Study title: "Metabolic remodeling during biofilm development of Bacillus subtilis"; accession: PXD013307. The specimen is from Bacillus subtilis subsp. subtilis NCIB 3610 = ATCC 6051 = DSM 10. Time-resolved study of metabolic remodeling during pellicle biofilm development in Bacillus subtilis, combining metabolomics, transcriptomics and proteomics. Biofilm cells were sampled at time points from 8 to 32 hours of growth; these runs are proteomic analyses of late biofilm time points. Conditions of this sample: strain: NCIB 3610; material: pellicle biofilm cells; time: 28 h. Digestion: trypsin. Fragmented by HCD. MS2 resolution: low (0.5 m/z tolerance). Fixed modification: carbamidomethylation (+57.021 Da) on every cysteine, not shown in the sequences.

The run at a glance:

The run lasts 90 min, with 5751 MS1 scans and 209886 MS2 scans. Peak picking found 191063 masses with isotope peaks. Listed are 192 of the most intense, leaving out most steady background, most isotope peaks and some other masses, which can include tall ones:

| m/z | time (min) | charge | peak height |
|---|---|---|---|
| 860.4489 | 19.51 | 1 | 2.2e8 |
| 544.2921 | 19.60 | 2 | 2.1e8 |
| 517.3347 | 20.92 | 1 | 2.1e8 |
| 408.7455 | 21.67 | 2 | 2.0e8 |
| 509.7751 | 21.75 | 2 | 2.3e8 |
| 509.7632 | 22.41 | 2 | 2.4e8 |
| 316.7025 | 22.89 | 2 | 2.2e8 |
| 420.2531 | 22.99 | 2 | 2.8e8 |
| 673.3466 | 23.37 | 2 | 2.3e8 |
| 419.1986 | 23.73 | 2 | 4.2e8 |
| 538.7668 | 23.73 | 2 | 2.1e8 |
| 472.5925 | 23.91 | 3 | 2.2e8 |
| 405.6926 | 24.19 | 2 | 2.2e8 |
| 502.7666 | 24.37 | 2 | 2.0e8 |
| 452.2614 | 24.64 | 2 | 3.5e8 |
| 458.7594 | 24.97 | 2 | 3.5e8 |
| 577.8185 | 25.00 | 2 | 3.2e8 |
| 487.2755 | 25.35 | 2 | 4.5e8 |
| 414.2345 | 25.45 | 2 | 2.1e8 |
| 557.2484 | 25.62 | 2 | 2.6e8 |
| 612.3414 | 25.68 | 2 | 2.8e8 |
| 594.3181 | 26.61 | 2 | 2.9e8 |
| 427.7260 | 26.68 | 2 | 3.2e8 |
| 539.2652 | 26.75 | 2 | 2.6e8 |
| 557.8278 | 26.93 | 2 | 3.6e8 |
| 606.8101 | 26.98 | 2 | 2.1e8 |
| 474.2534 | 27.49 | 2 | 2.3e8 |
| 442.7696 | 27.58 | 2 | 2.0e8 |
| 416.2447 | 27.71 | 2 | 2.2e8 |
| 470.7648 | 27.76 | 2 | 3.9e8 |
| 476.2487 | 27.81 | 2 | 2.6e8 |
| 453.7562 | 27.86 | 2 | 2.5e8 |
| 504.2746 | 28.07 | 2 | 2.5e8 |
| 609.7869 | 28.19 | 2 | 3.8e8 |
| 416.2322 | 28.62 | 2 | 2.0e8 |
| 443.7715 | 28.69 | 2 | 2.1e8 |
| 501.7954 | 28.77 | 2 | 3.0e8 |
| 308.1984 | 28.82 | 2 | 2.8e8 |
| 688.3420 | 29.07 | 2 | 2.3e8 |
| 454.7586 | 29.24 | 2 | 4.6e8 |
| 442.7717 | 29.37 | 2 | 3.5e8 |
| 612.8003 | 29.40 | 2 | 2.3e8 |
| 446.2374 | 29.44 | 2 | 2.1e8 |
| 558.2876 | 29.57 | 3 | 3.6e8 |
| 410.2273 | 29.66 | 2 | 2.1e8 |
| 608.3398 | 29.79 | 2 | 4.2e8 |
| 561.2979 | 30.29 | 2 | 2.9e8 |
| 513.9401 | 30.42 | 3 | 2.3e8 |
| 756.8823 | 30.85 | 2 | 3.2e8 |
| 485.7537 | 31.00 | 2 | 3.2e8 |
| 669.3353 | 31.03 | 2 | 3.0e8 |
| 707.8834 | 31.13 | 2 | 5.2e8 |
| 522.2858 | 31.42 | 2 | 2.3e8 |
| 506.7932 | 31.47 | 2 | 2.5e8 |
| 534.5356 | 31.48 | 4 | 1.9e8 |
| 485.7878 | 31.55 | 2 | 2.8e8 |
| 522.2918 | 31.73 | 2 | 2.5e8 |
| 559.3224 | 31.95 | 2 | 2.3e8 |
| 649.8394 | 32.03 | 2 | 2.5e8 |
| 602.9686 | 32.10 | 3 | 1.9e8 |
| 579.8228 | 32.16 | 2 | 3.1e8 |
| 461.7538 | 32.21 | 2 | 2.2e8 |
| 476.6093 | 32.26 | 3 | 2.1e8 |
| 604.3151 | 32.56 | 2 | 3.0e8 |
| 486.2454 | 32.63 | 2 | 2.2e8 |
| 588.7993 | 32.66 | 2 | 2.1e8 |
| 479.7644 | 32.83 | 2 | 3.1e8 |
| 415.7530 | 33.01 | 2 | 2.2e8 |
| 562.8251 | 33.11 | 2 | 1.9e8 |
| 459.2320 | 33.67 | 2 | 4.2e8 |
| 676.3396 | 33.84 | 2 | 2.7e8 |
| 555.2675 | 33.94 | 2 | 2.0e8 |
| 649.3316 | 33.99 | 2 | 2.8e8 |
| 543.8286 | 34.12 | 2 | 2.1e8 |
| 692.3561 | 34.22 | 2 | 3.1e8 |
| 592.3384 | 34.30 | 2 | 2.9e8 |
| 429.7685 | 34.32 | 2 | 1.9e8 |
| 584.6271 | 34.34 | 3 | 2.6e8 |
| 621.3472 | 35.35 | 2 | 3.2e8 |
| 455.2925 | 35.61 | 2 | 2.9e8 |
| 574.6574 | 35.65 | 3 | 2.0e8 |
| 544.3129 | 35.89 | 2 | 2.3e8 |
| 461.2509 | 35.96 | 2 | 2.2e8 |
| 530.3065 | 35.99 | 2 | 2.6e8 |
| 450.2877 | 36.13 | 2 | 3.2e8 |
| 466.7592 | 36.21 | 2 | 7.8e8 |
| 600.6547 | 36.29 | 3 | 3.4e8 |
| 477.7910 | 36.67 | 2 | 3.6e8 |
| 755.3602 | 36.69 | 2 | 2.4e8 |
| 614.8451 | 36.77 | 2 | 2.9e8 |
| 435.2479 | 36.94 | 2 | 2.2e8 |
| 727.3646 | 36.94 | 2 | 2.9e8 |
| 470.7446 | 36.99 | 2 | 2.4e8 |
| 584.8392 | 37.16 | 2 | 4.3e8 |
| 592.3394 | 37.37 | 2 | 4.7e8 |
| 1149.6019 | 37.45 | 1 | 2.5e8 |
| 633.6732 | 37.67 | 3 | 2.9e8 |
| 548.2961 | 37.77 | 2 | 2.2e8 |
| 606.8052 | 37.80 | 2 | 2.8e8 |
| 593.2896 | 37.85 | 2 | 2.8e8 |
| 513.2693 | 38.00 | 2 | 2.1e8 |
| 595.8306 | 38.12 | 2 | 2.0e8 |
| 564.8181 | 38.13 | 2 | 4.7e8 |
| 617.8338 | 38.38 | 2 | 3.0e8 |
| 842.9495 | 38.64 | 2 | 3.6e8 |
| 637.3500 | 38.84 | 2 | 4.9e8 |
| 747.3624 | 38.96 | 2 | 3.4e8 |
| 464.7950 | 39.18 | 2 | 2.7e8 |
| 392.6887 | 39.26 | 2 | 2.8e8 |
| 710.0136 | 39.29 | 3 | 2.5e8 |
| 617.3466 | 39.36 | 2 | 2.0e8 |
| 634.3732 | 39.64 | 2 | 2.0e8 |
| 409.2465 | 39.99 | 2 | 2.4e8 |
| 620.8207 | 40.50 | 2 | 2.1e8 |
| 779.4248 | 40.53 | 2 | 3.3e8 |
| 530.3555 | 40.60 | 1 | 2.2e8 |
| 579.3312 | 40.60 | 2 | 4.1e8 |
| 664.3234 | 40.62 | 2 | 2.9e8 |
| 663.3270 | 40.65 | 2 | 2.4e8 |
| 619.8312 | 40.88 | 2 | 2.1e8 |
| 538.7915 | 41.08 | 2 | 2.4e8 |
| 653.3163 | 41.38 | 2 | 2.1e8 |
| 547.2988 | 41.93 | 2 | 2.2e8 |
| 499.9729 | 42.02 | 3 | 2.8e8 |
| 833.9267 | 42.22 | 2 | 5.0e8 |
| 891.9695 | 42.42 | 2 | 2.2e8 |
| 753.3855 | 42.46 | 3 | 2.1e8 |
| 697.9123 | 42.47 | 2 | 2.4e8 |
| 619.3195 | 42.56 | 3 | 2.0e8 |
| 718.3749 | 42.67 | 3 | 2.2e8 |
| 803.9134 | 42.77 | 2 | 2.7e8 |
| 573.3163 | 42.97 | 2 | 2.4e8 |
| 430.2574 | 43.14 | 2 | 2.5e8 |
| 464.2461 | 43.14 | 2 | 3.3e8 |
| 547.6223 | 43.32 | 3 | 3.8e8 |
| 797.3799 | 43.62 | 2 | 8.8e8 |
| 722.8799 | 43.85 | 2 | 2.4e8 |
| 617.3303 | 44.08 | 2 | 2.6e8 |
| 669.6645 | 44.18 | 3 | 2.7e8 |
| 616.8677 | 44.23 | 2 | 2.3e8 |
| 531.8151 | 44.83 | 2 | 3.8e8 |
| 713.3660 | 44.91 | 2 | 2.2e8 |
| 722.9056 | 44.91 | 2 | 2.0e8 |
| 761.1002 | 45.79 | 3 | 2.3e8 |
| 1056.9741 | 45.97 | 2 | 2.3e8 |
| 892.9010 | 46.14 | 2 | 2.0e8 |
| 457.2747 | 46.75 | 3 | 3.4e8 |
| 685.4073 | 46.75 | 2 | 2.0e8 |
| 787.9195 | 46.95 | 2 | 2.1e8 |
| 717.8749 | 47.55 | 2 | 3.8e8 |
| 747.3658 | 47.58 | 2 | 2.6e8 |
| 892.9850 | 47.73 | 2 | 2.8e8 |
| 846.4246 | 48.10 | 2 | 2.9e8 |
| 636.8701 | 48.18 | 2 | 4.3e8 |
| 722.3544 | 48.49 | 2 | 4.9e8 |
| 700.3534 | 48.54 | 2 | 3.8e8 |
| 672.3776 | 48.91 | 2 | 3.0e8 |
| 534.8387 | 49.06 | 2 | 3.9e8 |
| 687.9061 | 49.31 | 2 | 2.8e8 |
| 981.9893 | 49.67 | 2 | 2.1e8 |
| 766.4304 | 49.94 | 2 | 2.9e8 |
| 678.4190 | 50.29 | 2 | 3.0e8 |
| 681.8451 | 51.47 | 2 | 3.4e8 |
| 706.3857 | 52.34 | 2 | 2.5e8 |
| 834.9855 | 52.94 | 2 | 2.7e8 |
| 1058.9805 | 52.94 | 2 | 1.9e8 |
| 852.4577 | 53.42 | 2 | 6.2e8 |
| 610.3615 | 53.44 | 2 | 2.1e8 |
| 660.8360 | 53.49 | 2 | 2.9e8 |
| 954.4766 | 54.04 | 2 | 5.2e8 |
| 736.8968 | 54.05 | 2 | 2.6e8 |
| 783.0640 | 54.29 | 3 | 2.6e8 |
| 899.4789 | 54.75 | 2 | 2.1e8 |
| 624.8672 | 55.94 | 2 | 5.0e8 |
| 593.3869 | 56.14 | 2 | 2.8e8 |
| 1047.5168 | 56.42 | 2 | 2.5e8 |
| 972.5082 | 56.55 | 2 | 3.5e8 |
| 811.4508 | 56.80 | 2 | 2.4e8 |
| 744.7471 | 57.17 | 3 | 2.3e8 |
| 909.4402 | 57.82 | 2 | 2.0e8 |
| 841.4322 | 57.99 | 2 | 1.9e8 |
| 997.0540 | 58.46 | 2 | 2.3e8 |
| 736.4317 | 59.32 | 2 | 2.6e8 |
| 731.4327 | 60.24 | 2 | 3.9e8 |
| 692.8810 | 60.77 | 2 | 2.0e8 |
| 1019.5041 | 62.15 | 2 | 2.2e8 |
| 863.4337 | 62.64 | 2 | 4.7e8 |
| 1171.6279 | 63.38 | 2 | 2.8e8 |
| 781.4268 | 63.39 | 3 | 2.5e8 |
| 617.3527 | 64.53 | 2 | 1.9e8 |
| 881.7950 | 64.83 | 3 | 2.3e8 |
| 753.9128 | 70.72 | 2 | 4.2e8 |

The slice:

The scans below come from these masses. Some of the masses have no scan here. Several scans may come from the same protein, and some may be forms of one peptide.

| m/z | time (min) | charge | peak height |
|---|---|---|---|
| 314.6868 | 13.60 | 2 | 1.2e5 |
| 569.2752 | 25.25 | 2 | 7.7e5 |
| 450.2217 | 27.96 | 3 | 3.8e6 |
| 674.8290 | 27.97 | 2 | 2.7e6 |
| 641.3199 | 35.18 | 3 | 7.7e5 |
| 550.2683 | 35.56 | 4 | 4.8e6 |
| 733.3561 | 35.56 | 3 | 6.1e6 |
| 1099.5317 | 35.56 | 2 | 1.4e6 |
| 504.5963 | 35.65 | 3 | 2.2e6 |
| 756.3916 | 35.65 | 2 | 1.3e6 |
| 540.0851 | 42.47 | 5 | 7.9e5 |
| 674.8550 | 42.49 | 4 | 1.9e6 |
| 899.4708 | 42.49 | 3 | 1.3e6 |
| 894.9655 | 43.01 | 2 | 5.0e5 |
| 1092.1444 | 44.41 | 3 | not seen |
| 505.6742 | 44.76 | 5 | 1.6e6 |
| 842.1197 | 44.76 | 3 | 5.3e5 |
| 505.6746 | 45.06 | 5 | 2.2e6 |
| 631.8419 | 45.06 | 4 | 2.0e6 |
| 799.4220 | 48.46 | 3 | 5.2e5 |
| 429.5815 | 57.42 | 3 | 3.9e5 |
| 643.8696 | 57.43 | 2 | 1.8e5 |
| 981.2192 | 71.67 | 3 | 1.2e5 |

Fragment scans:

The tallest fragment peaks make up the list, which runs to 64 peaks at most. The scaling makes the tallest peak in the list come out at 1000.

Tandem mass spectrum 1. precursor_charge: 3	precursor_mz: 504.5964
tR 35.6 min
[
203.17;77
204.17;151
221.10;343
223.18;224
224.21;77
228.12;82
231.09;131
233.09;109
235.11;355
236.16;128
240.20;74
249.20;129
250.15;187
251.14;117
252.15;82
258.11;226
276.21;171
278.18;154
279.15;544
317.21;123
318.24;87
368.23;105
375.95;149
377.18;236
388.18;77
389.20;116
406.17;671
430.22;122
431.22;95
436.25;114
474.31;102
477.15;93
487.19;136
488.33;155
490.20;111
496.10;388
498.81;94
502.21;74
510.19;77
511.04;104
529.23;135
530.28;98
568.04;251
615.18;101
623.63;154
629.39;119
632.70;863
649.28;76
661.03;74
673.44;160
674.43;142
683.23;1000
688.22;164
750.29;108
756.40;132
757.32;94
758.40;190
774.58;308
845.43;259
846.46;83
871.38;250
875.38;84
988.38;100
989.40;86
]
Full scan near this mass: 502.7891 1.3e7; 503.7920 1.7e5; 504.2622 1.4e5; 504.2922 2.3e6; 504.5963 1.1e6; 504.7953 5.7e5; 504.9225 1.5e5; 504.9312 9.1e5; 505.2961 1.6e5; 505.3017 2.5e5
Potential peptides:
1) FTEDRLPYLTEK [very high, 99%]
Annotated peaks: 276.21 is y2 | 377.18 is y3 | 490.20 is y4 | 750.29 is y6 | 375.95 is y6(2+) | 510.19 is y8(2+) | 568.04 is y9(2+) | 632.70 is y10(2+) | 249.20 is b2 | 649.28 is b5 | 430.22 is b7(2+) | 258.11 is y2-H2O | 231.09 is b2-H2O | 221.10 is a2 | 683.23 is y11(2+) or b11(2+) | 498.81 is prec-H2O(3+)

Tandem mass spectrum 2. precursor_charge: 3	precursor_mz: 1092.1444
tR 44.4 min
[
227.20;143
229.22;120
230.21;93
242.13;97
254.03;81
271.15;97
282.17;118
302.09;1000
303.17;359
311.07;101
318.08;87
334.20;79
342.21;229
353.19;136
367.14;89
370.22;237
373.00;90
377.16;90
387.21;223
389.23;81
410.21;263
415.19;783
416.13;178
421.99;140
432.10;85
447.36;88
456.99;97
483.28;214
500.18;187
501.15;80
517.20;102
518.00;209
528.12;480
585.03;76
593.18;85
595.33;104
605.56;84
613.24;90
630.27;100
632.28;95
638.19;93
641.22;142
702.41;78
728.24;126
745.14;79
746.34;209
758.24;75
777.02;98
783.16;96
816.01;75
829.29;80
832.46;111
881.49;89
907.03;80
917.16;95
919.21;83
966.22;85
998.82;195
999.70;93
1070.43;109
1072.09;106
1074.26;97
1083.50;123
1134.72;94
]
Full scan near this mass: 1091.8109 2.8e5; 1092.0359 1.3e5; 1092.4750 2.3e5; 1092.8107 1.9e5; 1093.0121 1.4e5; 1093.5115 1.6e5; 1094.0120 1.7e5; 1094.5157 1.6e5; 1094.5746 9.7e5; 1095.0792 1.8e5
Potential peptides:
1) DADLLISECNFYADQDGTSAGHM(ox)NSLEAGR at M+1 [very high, 98%]
Annotated peaks: 303.17 is y3 | 432.10 is y4 | 632.28 is y6 | 746.34 is y7 | 447.36 is y8(2+) | 702.41 is y14(2+) | 881.49 is y17(2+) | 917.16 is y18(2+) | 1072.09 is y20(2+) | 302.09 is b3 | 415.19 is b4 | 528.12 is b5 | 1070.43 is y10-NH3 | 728.24 is b7 or y7-H2O | 416.13 is b4 isotope

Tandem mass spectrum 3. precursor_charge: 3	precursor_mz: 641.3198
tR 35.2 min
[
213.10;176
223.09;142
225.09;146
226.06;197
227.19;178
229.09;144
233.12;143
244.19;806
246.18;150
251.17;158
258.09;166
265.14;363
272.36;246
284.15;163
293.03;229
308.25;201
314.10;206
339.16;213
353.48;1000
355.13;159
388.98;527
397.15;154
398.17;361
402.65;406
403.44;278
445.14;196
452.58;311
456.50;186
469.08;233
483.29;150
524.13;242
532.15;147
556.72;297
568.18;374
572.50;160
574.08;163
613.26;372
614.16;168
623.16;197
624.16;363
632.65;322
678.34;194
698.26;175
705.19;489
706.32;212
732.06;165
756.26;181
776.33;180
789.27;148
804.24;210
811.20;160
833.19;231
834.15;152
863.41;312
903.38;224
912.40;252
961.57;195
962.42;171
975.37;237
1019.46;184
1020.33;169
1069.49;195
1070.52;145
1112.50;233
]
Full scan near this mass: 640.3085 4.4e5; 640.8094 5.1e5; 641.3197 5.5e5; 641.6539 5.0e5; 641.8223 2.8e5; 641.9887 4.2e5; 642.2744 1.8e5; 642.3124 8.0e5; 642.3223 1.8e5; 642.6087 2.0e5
Potential peptides:
1) MEHAVHVVWGTGGSMVPK [very high, 99%]
Annotated peaks: 244.19 is y2 | 776.33 is y8 | 388.98 is y8(2+) | 833.19 is y9 | 1019.46 is y10 | 398.17 is b3 | 469.08 is b4 | 568.18 is b5 | 705.19 is b6 | 353.48 is b6(2+) | 804.24 is b7 | 402.65 is b7(2+) | 903.38 is b8 | 574.08 is b10(2+) | 624.16 is b11(2+) | 233.12 is a2 | 452.58 is y13(3+) or b8(2+) | 706.32 is b6 isotope | 834.15 is y9 isotope

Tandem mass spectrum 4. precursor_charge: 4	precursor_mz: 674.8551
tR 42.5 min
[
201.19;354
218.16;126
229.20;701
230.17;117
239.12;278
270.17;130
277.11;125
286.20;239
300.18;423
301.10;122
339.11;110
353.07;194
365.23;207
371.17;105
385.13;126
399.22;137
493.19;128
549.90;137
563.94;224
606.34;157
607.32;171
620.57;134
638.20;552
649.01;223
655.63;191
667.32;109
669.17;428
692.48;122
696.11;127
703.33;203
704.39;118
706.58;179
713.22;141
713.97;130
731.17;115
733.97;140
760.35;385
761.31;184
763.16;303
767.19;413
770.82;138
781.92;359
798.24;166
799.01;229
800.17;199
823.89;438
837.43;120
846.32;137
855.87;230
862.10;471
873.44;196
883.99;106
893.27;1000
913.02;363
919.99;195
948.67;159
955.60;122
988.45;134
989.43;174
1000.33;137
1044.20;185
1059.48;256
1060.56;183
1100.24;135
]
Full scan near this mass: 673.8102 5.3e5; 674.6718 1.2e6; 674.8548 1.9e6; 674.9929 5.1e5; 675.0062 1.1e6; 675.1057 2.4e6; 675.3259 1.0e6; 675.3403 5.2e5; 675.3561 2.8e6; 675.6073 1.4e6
Potential peptides:
1) LDAVVLSHYHHDHIADIGPLQFAK [very high, 99%]
Annotated peaks: 218.16 is y2 | 365.23 is y3 | 493.19 is y4 | 606.34 is y5 | 703.33 is y6 | 760.35 is y7 | 873.44 is y8 | 988.45 is y9 | 1059.48 is y10 | 655.63 is y12(2+) | 1100.24 is y19(2+) | 733.97 is y19(3+) | 862.10 is y23(3+) | 300.18 is b3 | 399.22 is b4 | 763.16 is b13(2+) | 201.19 is a2 | 371.17 is a4 | 704.39 is y6 isotope | 761.31 is y7 isotope | 1060.56 is y10 isotope

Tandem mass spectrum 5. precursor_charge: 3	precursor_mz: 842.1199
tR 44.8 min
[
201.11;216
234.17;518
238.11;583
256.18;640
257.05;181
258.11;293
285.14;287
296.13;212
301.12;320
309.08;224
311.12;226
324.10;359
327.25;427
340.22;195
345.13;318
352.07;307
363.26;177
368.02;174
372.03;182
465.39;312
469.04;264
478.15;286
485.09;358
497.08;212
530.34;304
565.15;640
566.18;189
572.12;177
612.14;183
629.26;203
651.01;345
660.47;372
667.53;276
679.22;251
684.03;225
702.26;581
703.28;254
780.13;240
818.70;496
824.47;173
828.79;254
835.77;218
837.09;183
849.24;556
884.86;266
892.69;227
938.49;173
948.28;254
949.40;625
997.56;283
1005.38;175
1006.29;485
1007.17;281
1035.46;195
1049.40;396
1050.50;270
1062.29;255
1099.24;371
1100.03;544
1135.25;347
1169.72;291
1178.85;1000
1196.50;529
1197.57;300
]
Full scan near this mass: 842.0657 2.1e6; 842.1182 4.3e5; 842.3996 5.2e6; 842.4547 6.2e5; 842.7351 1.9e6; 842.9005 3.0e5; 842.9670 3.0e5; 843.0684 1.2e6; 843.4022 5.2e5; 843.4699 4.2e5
Potential peptides:
1) EAGAGELLLTHLPHFGVHDNLRK [high, 90%]
Annotated peaks: 530.34 is y4 | 938.49 is y8 | 660.47 is y11(2+) | 892.69 is y15(2+) | 949.40 is y16(2+) | 1005.38 is y17(2+) | 201.11 is b2 | 258.11 is b3 | 285.14 is y2-H2O | 311.12 is b4-H2O

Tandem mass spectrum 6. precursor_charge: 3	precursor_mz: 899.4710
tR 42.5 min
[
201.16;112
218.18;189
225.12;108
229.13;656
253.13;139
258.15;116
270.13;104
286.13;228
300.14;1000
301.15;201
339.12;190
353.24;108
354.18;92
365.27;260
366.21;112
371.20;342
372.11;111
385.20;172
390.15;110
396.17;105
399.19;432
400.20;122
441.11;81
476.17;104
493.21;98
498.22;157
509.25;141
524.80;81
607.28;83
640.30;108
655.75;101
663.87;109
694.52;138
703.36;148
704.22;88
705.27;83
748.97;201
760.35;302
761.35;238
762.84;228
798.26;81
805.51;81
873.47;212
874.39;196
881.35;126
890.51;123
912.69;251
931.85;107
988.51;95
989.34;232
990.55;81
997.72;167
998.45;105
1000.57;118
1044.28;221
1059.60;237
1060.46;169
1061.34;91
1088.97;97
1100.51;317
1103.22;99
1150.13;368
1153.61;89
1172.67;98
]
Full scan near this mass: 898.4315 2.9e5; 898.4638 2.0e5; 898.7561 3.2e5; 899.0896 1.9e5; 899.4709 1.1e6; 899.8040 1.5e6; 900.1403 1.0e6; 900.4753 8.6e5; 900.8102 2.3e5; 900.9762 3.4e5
Same neutral mass as scan 4, at another charge and at about the same time. Recurring here: scan 4's y3, y4, y6, y7, y8, y9, y10 and y19(2+).
Potential peptides:
1) LDAVVLSHYHHDHIADIGPLQFAK [very high, 99%]
Annotated peaks: 218.18 is y2 | 365.27 is y3 | 493.21 is y4 | 703.36 is y6 | 760.35 is y7 | 873.47 is y8 | 988.51 is y9 | 1059.60 is y10 | 1172.67 is y11 | 1100.51 is y19(2+) | 229.13 is b2 | 300.14 is b3 | 399.19 is b4 | 498.22 is b5 | 998.45 is b9 | 694.52 is b12(2+) | 762.84 is b13(2+) | 912.69 is b16(2+) | 997.72 is b18(2+) | 371.20 is a4 | 201.16 is a2 or y2-NH3 | 400.20 is b4 isotope | 704.22 is y6 isotope | 1060.46 is y10 isotope

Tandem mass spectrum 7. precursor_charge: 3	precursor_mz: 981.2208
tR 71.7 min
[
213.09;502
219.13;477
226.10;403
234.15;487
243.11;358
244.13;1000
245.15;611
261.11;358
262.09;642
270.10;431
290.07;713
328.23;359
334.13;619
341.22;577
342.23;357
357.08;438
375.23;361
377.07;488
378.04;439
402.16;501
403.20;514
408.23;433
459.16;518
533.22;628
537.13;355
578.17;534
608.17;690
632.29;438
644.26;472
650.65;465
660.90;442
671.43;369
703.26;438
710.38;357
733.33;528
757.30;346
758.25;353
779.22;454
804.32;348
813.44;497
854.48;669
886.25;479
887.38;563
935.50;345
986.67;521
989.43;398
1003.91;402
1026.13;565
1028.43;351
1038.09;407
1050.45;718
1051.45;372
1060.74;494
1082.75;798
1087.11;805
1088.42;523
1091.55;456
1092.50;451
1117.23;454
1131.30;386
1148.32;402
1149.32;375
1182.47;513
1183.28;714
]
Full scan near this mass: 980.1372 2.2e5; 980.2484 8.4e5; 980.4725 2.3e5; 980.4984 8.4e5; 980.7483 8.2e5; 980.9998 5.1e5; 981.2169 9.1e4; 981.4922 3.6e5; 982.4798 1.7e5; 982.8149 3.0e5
Potential peptides:
1) SMALLNLFLHKPSLTLSELVSLTGMPK at M+1 [low, 45%]
Annotated peaks: 244.13 is y2 | 375.23 is y3 | 533.22 is y5 | 733.33 is y7 | 1026.13 is y19(2+) | 219.13 is b2 | 290.07 is b3 | 403.20 is b4 | 1148.32 is b21(2+) | 226.10 is y2-H2O | 262.09 is a3

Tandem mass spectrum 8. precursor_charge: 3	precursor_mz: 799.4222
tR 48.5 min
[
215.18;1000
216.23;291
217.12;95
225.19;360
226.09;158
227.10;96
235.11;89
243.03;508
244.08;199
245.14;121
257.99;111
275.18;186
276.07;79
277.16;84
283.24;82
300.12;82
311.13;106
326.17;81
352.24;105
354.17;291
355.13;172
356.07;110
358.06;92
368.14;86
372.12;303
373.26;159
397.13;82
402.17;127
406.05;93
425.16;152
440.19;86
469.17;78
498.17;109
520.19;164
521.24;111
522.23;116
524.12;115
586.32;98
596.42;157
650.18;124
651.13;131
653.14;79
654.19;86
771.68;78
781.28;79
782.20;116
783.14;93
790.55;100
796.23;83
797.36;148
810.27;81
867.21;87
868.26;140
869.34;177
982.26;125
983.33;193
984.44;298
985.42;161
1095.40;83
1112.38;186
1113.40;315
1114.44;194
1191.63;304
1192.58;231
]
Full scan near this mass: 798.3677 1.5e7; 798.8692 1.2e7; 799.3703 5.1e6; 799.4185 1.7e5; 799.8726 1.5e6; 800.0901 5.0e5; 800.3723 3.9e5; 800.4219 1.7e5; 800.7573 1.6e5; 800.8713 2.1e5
Relative to scan 5, this peptide measures about 128.09 Da lighter. Recurring here: scan 5's b3. Moved by the same mass, divided by the ion's charge: scan 5's y4 to 402.17 (y3 here), y8 to 810.27 (y7 here), y11(2+) to 596.42 (y10(2+) here).
Potential peptides:
1) EAGAGELLLTHLPHFGVHDNLR [high, 90%]
Annotated peaks: 402.17 is y3 | 654.19 is y5 | 810.27 is y7 | 1191.63 is y10 | 596.42 is y10(2+) | 653.14 is y11(2+) | 771.68 is y13(2+) | 257.99 is b3 | 311.13 is b4-H2O | 368.14 is b5-H2O | 1192.58 is y10 isotope

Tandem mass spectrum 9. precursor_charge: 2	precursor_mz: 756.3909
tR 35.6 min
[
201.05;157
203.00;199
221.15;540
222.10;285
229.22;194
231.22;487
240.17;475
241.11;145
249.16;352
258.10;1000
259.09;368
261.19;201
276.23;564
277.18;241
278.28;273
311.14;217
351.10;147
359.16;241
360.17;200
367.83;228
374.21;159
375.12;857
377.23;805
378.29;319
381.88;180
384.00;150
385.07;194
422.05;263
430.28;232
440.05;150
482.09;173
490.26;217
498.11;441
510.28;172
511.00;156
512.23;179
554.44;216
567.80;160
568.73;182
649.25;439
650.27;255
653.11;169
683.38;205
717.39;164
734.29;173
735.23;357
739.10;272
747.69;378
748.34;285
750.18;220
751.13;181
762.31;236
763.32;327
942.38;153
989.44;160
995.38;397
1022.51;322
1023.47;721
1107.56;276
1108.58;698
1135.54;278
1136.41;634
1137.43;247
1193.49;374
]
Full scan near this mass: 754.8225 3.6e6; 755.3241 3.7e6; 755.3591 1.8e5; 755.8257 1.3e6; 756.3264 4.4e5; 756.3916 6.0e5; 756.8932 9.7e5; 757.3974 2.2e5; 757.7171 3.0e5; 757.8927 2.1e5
Same neutral mass as scan 1, in a different charge state and at about the same time. Recurring here: that scan's b2, b5, y2, y3, y4, y6, y8(2+) and y9(2+).
Potential peptides:
1) FTEDRLPYLTEK [very high, 99%]
Annotated peaks: 276.23 is y2 | 377.23 is y3 | 490.26 is y4 | 750.18 is y6 | 510.28 is y8(2+) | 567.80 is y9(2+) | 249.16 is b2 | 649.25 is b5 | 762.31 is b6 | 381.88 is b6(2+) | 1022.51 is b8 | 1135.54 is b9 | 359.16 is y3-H2O | 231.22 is b2-H2O | 221.15 is a2 | 747.69 is prec-H2O(2+)

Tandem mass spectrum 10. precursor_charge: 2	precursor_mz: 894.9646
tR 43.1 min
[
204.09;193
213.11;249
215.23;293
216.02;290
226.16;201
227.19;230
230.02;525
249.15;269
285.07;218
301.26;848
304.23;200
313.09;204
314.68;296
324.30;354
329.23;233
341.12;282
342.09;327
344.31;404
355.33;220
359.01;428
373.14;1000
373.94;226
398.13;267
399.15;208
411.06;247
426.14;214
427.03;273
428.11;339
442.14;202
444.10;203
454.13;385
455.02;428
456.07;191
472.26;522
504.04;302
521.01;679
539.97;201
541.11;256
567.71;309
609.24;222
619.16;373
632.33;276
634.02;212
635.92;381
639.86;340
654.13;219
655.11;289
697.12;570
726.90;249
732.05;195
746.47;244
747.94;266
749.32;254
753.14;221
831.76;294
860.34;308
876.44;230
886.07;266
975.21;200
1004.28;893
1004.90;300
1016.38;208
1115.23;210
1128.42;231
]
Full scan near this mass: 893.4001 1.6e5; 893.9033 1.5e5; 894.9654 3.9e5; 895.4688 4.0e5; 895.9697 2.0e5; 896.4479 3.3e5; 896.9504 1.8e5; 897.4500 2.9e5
Potential peptides:
1) QTELISIGSGTITDPEK [high, 90%]
Annotated peaks: 373.14 is y3 | 860.34 is y8 | 1004.28 is y10 | 230.02 is b2 | 359.01 is b3 | 472.26 is b4 | 213.11 is b2-NH3 | 341.12 is b3-H2O | 342.09 is b3-NH3 | 454.13 is b4-H2O | 654.13 is b6-H2O | 655.11 is b6-NH3 | 444.10 is a4 | 886.07 is prec-H2O(2+)

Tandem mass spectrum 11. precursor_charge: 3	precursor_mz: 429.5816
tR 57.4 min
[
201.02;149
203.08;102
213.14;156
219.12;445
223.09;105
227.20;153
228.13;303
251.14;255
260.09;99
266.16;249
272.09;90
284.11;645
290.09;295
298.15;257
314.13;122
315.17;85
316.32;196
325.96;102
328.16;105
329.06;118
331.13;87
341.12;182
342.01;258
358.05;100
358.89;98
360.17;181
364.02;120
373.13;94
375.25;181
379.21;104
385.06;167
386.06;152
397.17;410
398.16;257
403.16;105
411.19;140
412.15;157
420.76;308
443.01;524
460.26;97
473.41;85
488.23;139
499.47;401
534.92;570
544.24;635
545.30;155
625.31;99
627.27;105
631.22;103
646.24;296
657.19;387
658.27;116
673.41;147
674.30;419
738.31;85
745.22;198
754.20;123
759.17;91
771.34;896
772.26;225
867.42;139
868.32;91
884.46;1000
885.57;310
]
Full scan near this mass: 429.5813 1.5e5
Potential peptides:
1) SMALLNLFLHK [very high, 99%]
Annotated peaks: 284.11 is y2 | 397.17 is y3 | 544.24 is y4 | 657.19 is y5 | 329.06 is y5(2+) | 771.34 is y6 | 884.46 is y7 | 443.01 is y7(2+) | 499.47 is y8(2+) | 534.92 is y9(2+) | 219.12 is b2 | 290.09 is b3 | 403.16 is b4 | 379.21 is y3-H2O | 201.02 is b2-H2O | 545.30 is y4 isotope | 658.27 is y5 isotope | 772.26 is y6 isotope | 885.57 is y7 isotope

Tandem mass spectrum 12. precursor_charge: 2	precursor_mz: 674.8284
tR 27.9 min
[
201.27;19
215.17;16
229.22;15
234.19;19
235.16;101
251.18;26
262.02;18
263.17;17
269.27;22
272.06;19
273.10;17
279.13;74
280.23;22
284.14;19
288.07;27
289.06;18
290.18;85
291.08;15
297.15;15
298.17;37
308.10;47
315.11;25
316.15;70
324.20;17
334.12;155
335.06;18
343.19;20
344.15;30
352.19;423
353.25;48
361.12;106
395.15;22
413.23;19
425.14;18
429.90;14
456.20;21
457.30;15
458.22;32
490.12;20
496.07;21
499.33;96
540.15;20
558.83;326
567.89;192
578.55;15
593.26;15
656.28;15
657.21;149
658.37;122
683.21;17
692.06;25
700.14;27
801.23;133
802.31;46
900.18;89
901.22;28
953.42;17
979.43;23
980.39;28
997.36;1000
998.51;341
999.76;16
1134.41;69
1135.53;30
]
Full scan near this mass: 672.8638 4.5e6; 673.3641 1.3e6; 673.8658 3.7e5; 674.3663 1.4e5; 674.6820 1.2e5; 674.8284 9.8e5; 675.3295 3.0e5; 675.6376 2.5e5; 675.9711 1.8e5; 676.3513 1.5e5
Potential peptides:
1) TIHPVTCYAMR [very high, 99%]
Annotated peaks: 540.15 is y4 | 700.14 is y5 | 801.23 is y6 | 900.18 is y7 | 997.36 is y8 | 499.33 is y8(2+) | 1134.41 is y9 | 567.89 is y9(2+) | 352.19 is b3 | 288.07 is y2-H2O | 979.43 is y8-H2O | 980.39 is y8-NH3 | 490.12 is y8-H2O(2+) | 558.83 is y9-H2O(2+) | 334.12 is b3-H2O | 353.25 is b3 isotope | 802.31 is y6 isotope | 901.22 is y7 isotope | 998.51 is y8 isotope | 1135.53 is y9 isotope

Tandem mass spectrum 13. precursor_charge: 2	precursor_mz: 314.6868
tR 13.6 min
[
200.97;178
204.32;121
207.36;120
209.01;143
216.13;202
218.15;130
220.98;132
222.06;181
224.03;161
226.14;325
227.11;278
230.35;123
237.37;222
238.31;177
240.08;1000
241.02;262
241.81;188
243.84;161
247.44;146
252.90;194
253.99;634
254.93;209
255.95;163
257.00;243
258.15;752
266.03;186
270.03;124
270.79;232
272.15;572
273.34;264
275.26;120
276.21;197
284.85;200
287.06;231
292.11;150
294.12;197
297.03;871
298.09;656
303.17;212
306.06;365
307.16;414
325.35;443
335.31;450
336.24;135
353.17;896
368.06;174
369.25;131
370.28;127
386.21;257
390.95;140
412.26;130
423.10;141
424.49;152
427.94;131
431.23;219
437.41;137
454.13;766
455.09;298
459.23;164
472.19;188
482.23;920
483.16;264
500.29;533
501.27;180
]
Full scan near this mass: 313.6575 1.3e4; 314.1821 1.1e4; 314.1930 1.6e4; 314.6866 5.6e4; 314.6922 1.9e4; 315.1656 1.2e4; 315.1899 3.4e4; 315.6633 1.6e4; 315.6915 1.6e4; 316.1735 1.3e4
Potential peptides: unidentified

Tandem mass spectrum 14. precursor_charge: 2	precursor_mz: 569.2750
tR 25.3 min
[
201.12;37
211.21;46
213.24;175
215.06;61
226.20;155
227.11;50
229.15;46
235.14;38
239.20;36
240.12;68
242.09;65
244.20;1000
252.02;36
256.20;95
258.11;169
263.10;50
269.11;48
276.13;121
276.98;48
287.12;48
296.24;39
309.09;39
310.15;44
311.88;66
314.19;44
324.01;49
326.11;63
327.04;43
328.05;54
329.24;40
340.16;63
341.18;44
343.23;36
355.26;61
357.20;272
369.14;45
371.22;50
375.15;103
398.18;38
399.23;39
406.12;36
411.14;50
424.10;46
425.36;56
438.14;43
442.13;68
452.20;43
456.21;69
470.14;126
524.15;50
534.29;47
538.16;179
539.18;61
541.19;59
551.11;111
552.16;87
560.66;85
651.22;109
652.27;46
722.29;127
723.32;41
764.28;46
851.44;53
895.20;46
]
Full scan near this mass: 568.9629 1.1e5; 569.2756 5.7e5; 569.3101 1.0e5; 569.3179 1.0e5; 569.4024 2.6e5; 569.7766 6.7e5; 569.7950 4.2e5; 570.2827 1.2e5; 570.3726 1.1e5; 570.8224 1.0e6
Potential peptides:
1) DGNEAIYVEK [very high, 99%]
Annotated peaks: 276.13 is y2 | 375.15 is y3 | 538.16 is y4 | 651.22 is y5 | 722.29 is y6 | 851.44 is y7 | 287.12 is b3 | 258.11 is y2-H2O | 357.20 is y3-H2O | 470.14 is b5-NH3 | 539.18 is y4 isotope | 652.27 is y5 isotope | 723.32 is y6 isotope

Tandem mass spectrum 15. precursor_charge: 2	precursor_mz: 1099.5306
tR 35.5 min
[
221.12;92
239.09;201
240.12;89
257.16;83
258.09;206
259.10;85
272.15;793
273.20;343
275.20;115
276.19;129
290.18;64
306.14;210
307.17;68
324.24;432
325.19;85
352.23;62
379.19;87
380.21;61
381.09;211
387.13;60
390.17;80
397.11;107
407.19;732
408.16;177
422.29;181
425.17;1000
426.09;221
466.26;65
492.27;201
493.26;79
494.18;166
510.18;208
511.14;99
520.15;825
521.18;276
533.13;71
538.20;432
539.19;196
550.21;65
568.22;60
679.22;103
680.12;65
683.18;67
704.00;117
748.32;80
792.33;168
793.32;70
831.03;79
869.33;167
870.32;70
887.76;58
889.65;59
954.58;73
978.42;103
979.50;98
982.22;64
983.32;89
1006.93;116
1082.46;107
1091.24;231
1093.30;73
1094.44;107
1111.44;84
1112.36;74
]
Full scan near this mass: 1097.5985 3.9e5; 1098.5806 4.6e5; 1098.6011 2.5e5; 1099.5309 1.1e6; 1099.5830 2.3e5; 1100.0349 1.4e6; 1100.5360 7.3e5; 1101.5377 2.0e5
Potential peptides:
1) GEHTLPIYGHDADIEQFQK [very high, 99%]
Annotated peaks: 275.20 is y2 | 422.29 is y3 | 550.21 is y4 | 679.22 is y5 | 792.33 is y6 | 978.42 is y8 | 831.03 is y14(2+) | 887.76 is y15(2+) | 324.24 is b3 | 425.17 is b4 | 538.20 is b5 | 748.32 is b7 | 704.00 is b13(2+) | 257.16 is y2-H2O | 258.09 is y2-NH3 | 533.13 is y4-NH3 | 306.14 is b3-H2O | 407.19 is b4-H2O | 520.15 is b5-H2O | 397.11 is a4 | 510.18 is a5 | 408.16 is b4-H2O isotope | 426.09 is b4 isotope | 521.18 is b5-H2O isotope | 539.19 is b5 isotope | 793.32 is y6 isotope

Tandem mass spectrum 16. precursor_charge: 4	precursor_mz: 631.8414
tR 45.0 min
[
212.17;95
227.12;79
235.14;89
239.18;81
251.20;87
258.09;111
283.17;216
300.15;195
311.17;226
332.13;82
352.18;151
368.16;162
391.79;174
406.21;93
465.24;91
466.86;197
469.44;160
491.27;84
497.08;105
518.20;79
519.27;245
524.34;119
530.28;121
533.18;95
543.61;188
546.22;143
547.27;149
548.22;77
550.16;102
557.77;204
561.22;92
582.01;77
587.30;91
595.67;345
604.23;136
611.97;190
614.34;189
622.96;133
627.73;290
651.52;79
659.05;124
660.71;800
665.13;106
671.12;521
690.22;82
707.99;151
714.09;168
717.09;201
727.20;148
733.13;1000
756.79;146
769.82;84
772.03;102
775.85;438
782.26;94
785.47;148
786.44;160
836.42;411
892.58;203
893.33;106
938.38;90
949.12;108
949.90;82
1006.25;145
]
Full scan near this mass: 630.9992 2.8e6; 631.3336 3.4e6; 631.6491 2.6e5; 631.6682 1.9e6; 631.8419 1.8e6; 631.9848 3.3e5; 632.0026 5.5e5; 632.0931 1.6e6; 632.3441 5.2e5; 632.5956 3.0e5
The same neutral mass as scan 5, in a different charge state and at about the same time. Recurring here: that scan's b3, y4, y8, y11(2+), y15(2+) and y16(2+).
Potential peptides:
1) EAGAGELLLTHLPHFGVHDNLRK [very high, 99%]
Annotated peaks: 530.28 is y4 | 782.26 is y6 | 938.38 is y8 | 611.97 is y10(2+) | 660.71 is y11(2+) | 717.09 is y12(2+) | 892.58 is y15(2+) | 595.67 is y15(3+) | 949.12 is y16(2+) | 671.12 is y17(3+) | 733.13 is y19(3+) | 775.85 is y21(3+) | 258.09 is b3 | 582.01 is b17(3+) | 651.52 is y11-H2O(2+) | 311.17 is b4-H2O | 368.16 is b5-H2O | 836.42 is y14(2+) or b9-H2O

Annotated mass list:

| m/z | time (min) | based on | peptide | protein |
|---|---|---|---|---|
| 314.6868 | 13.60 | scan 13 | not assigned | - |
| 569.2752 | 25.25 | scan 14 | DGNEAIYVEK | kipR |
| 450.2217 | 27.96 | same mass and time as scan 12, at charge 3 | TIHPVTCYAMR | yhfI |
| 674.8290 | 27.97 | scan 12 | TIHPVTCYAMR | yhfI |
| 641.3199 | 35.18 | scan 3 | MEHAVHVVWGTGGSMVPK | dsdA |
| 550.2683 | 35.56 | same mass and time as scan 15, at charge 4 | GEHTLPIYGHDADIEQFQK | yhfI |
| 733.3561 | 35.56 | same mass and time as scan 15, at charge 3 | GEHTLPIYGHDADIEQFQK | yhfI |
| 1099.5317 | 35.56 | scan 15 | GEHTLPIYGHDADIEQFQK | yhfI |
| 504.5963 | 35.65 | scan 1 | FTEDRLPYLTEK | kipR |
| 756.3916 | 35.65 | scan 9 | FTEDRLPYLTEK | kipR |
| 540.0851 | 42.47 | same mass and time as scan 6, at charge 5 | LDAVVLSHYHHDHIADIGPLQFAK | yhfI |
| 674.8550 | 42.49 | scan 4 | LDAVVLSHYHHDHIADIGPLQFAK | yhfI |
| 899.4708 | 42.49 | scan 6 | LDAVVLSHYHHDHIADIGPLQFAK | yhfI |
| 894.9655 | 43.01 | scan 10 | QTELISIGSGTITDPEK | kipR |
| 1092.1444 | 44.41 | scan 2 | DADLLISECNFYADQDGTSAGHM(ox)NSLEAGR at M+1 | yhfI |
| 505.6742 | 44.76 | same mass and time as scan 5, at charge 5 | EAGAGELLLTHLPHFGVHDNLRK | yhfI |
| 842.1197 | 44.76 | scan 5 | EAGAGELLLTHLPHFGVHDNLRK | yhfI |
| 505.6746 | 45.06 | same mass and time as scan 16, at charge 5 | EAGAGELLLTHLPHFGVHDNLRK | yhfI |
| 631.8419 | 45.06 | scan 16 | EAGAGELLLTHLPHFGVHDNLRK | yhfI |
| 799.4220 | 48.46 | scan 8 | EAGAGELLLTHLPHFGVHDNLR | yhfI |
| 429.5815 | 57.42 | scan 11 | SMALLNLFLHK | kipR |
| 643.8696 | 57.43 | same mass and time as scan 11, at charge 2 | SMALLNLFLHK | kipR |
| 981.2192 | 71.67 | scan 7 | SMALLNLFLHKPSLTLSELVSLTGMPK at M+1 (only a guess) | kipR, if the peptide is right |

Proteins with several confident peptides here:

- Scans 1, 9, 10, 11 and 14: 4 peptides of HTH-type transcriptional regulator KipR (kipR, P42968). These scans cover residues 11-21, 105-114, 157-173 and 224-235 of its 250 residues. Scan 7 may belong here too.
- Scans 2, 4, 5, 6, 8, 12, 15 and 16: 6 peptides of Probable metallo-hydrolase YhfI (yhfI, O07607). These scans cover residues 52-75, 84-102, 132-142, 168-197 and 201-223 of its 244 residues.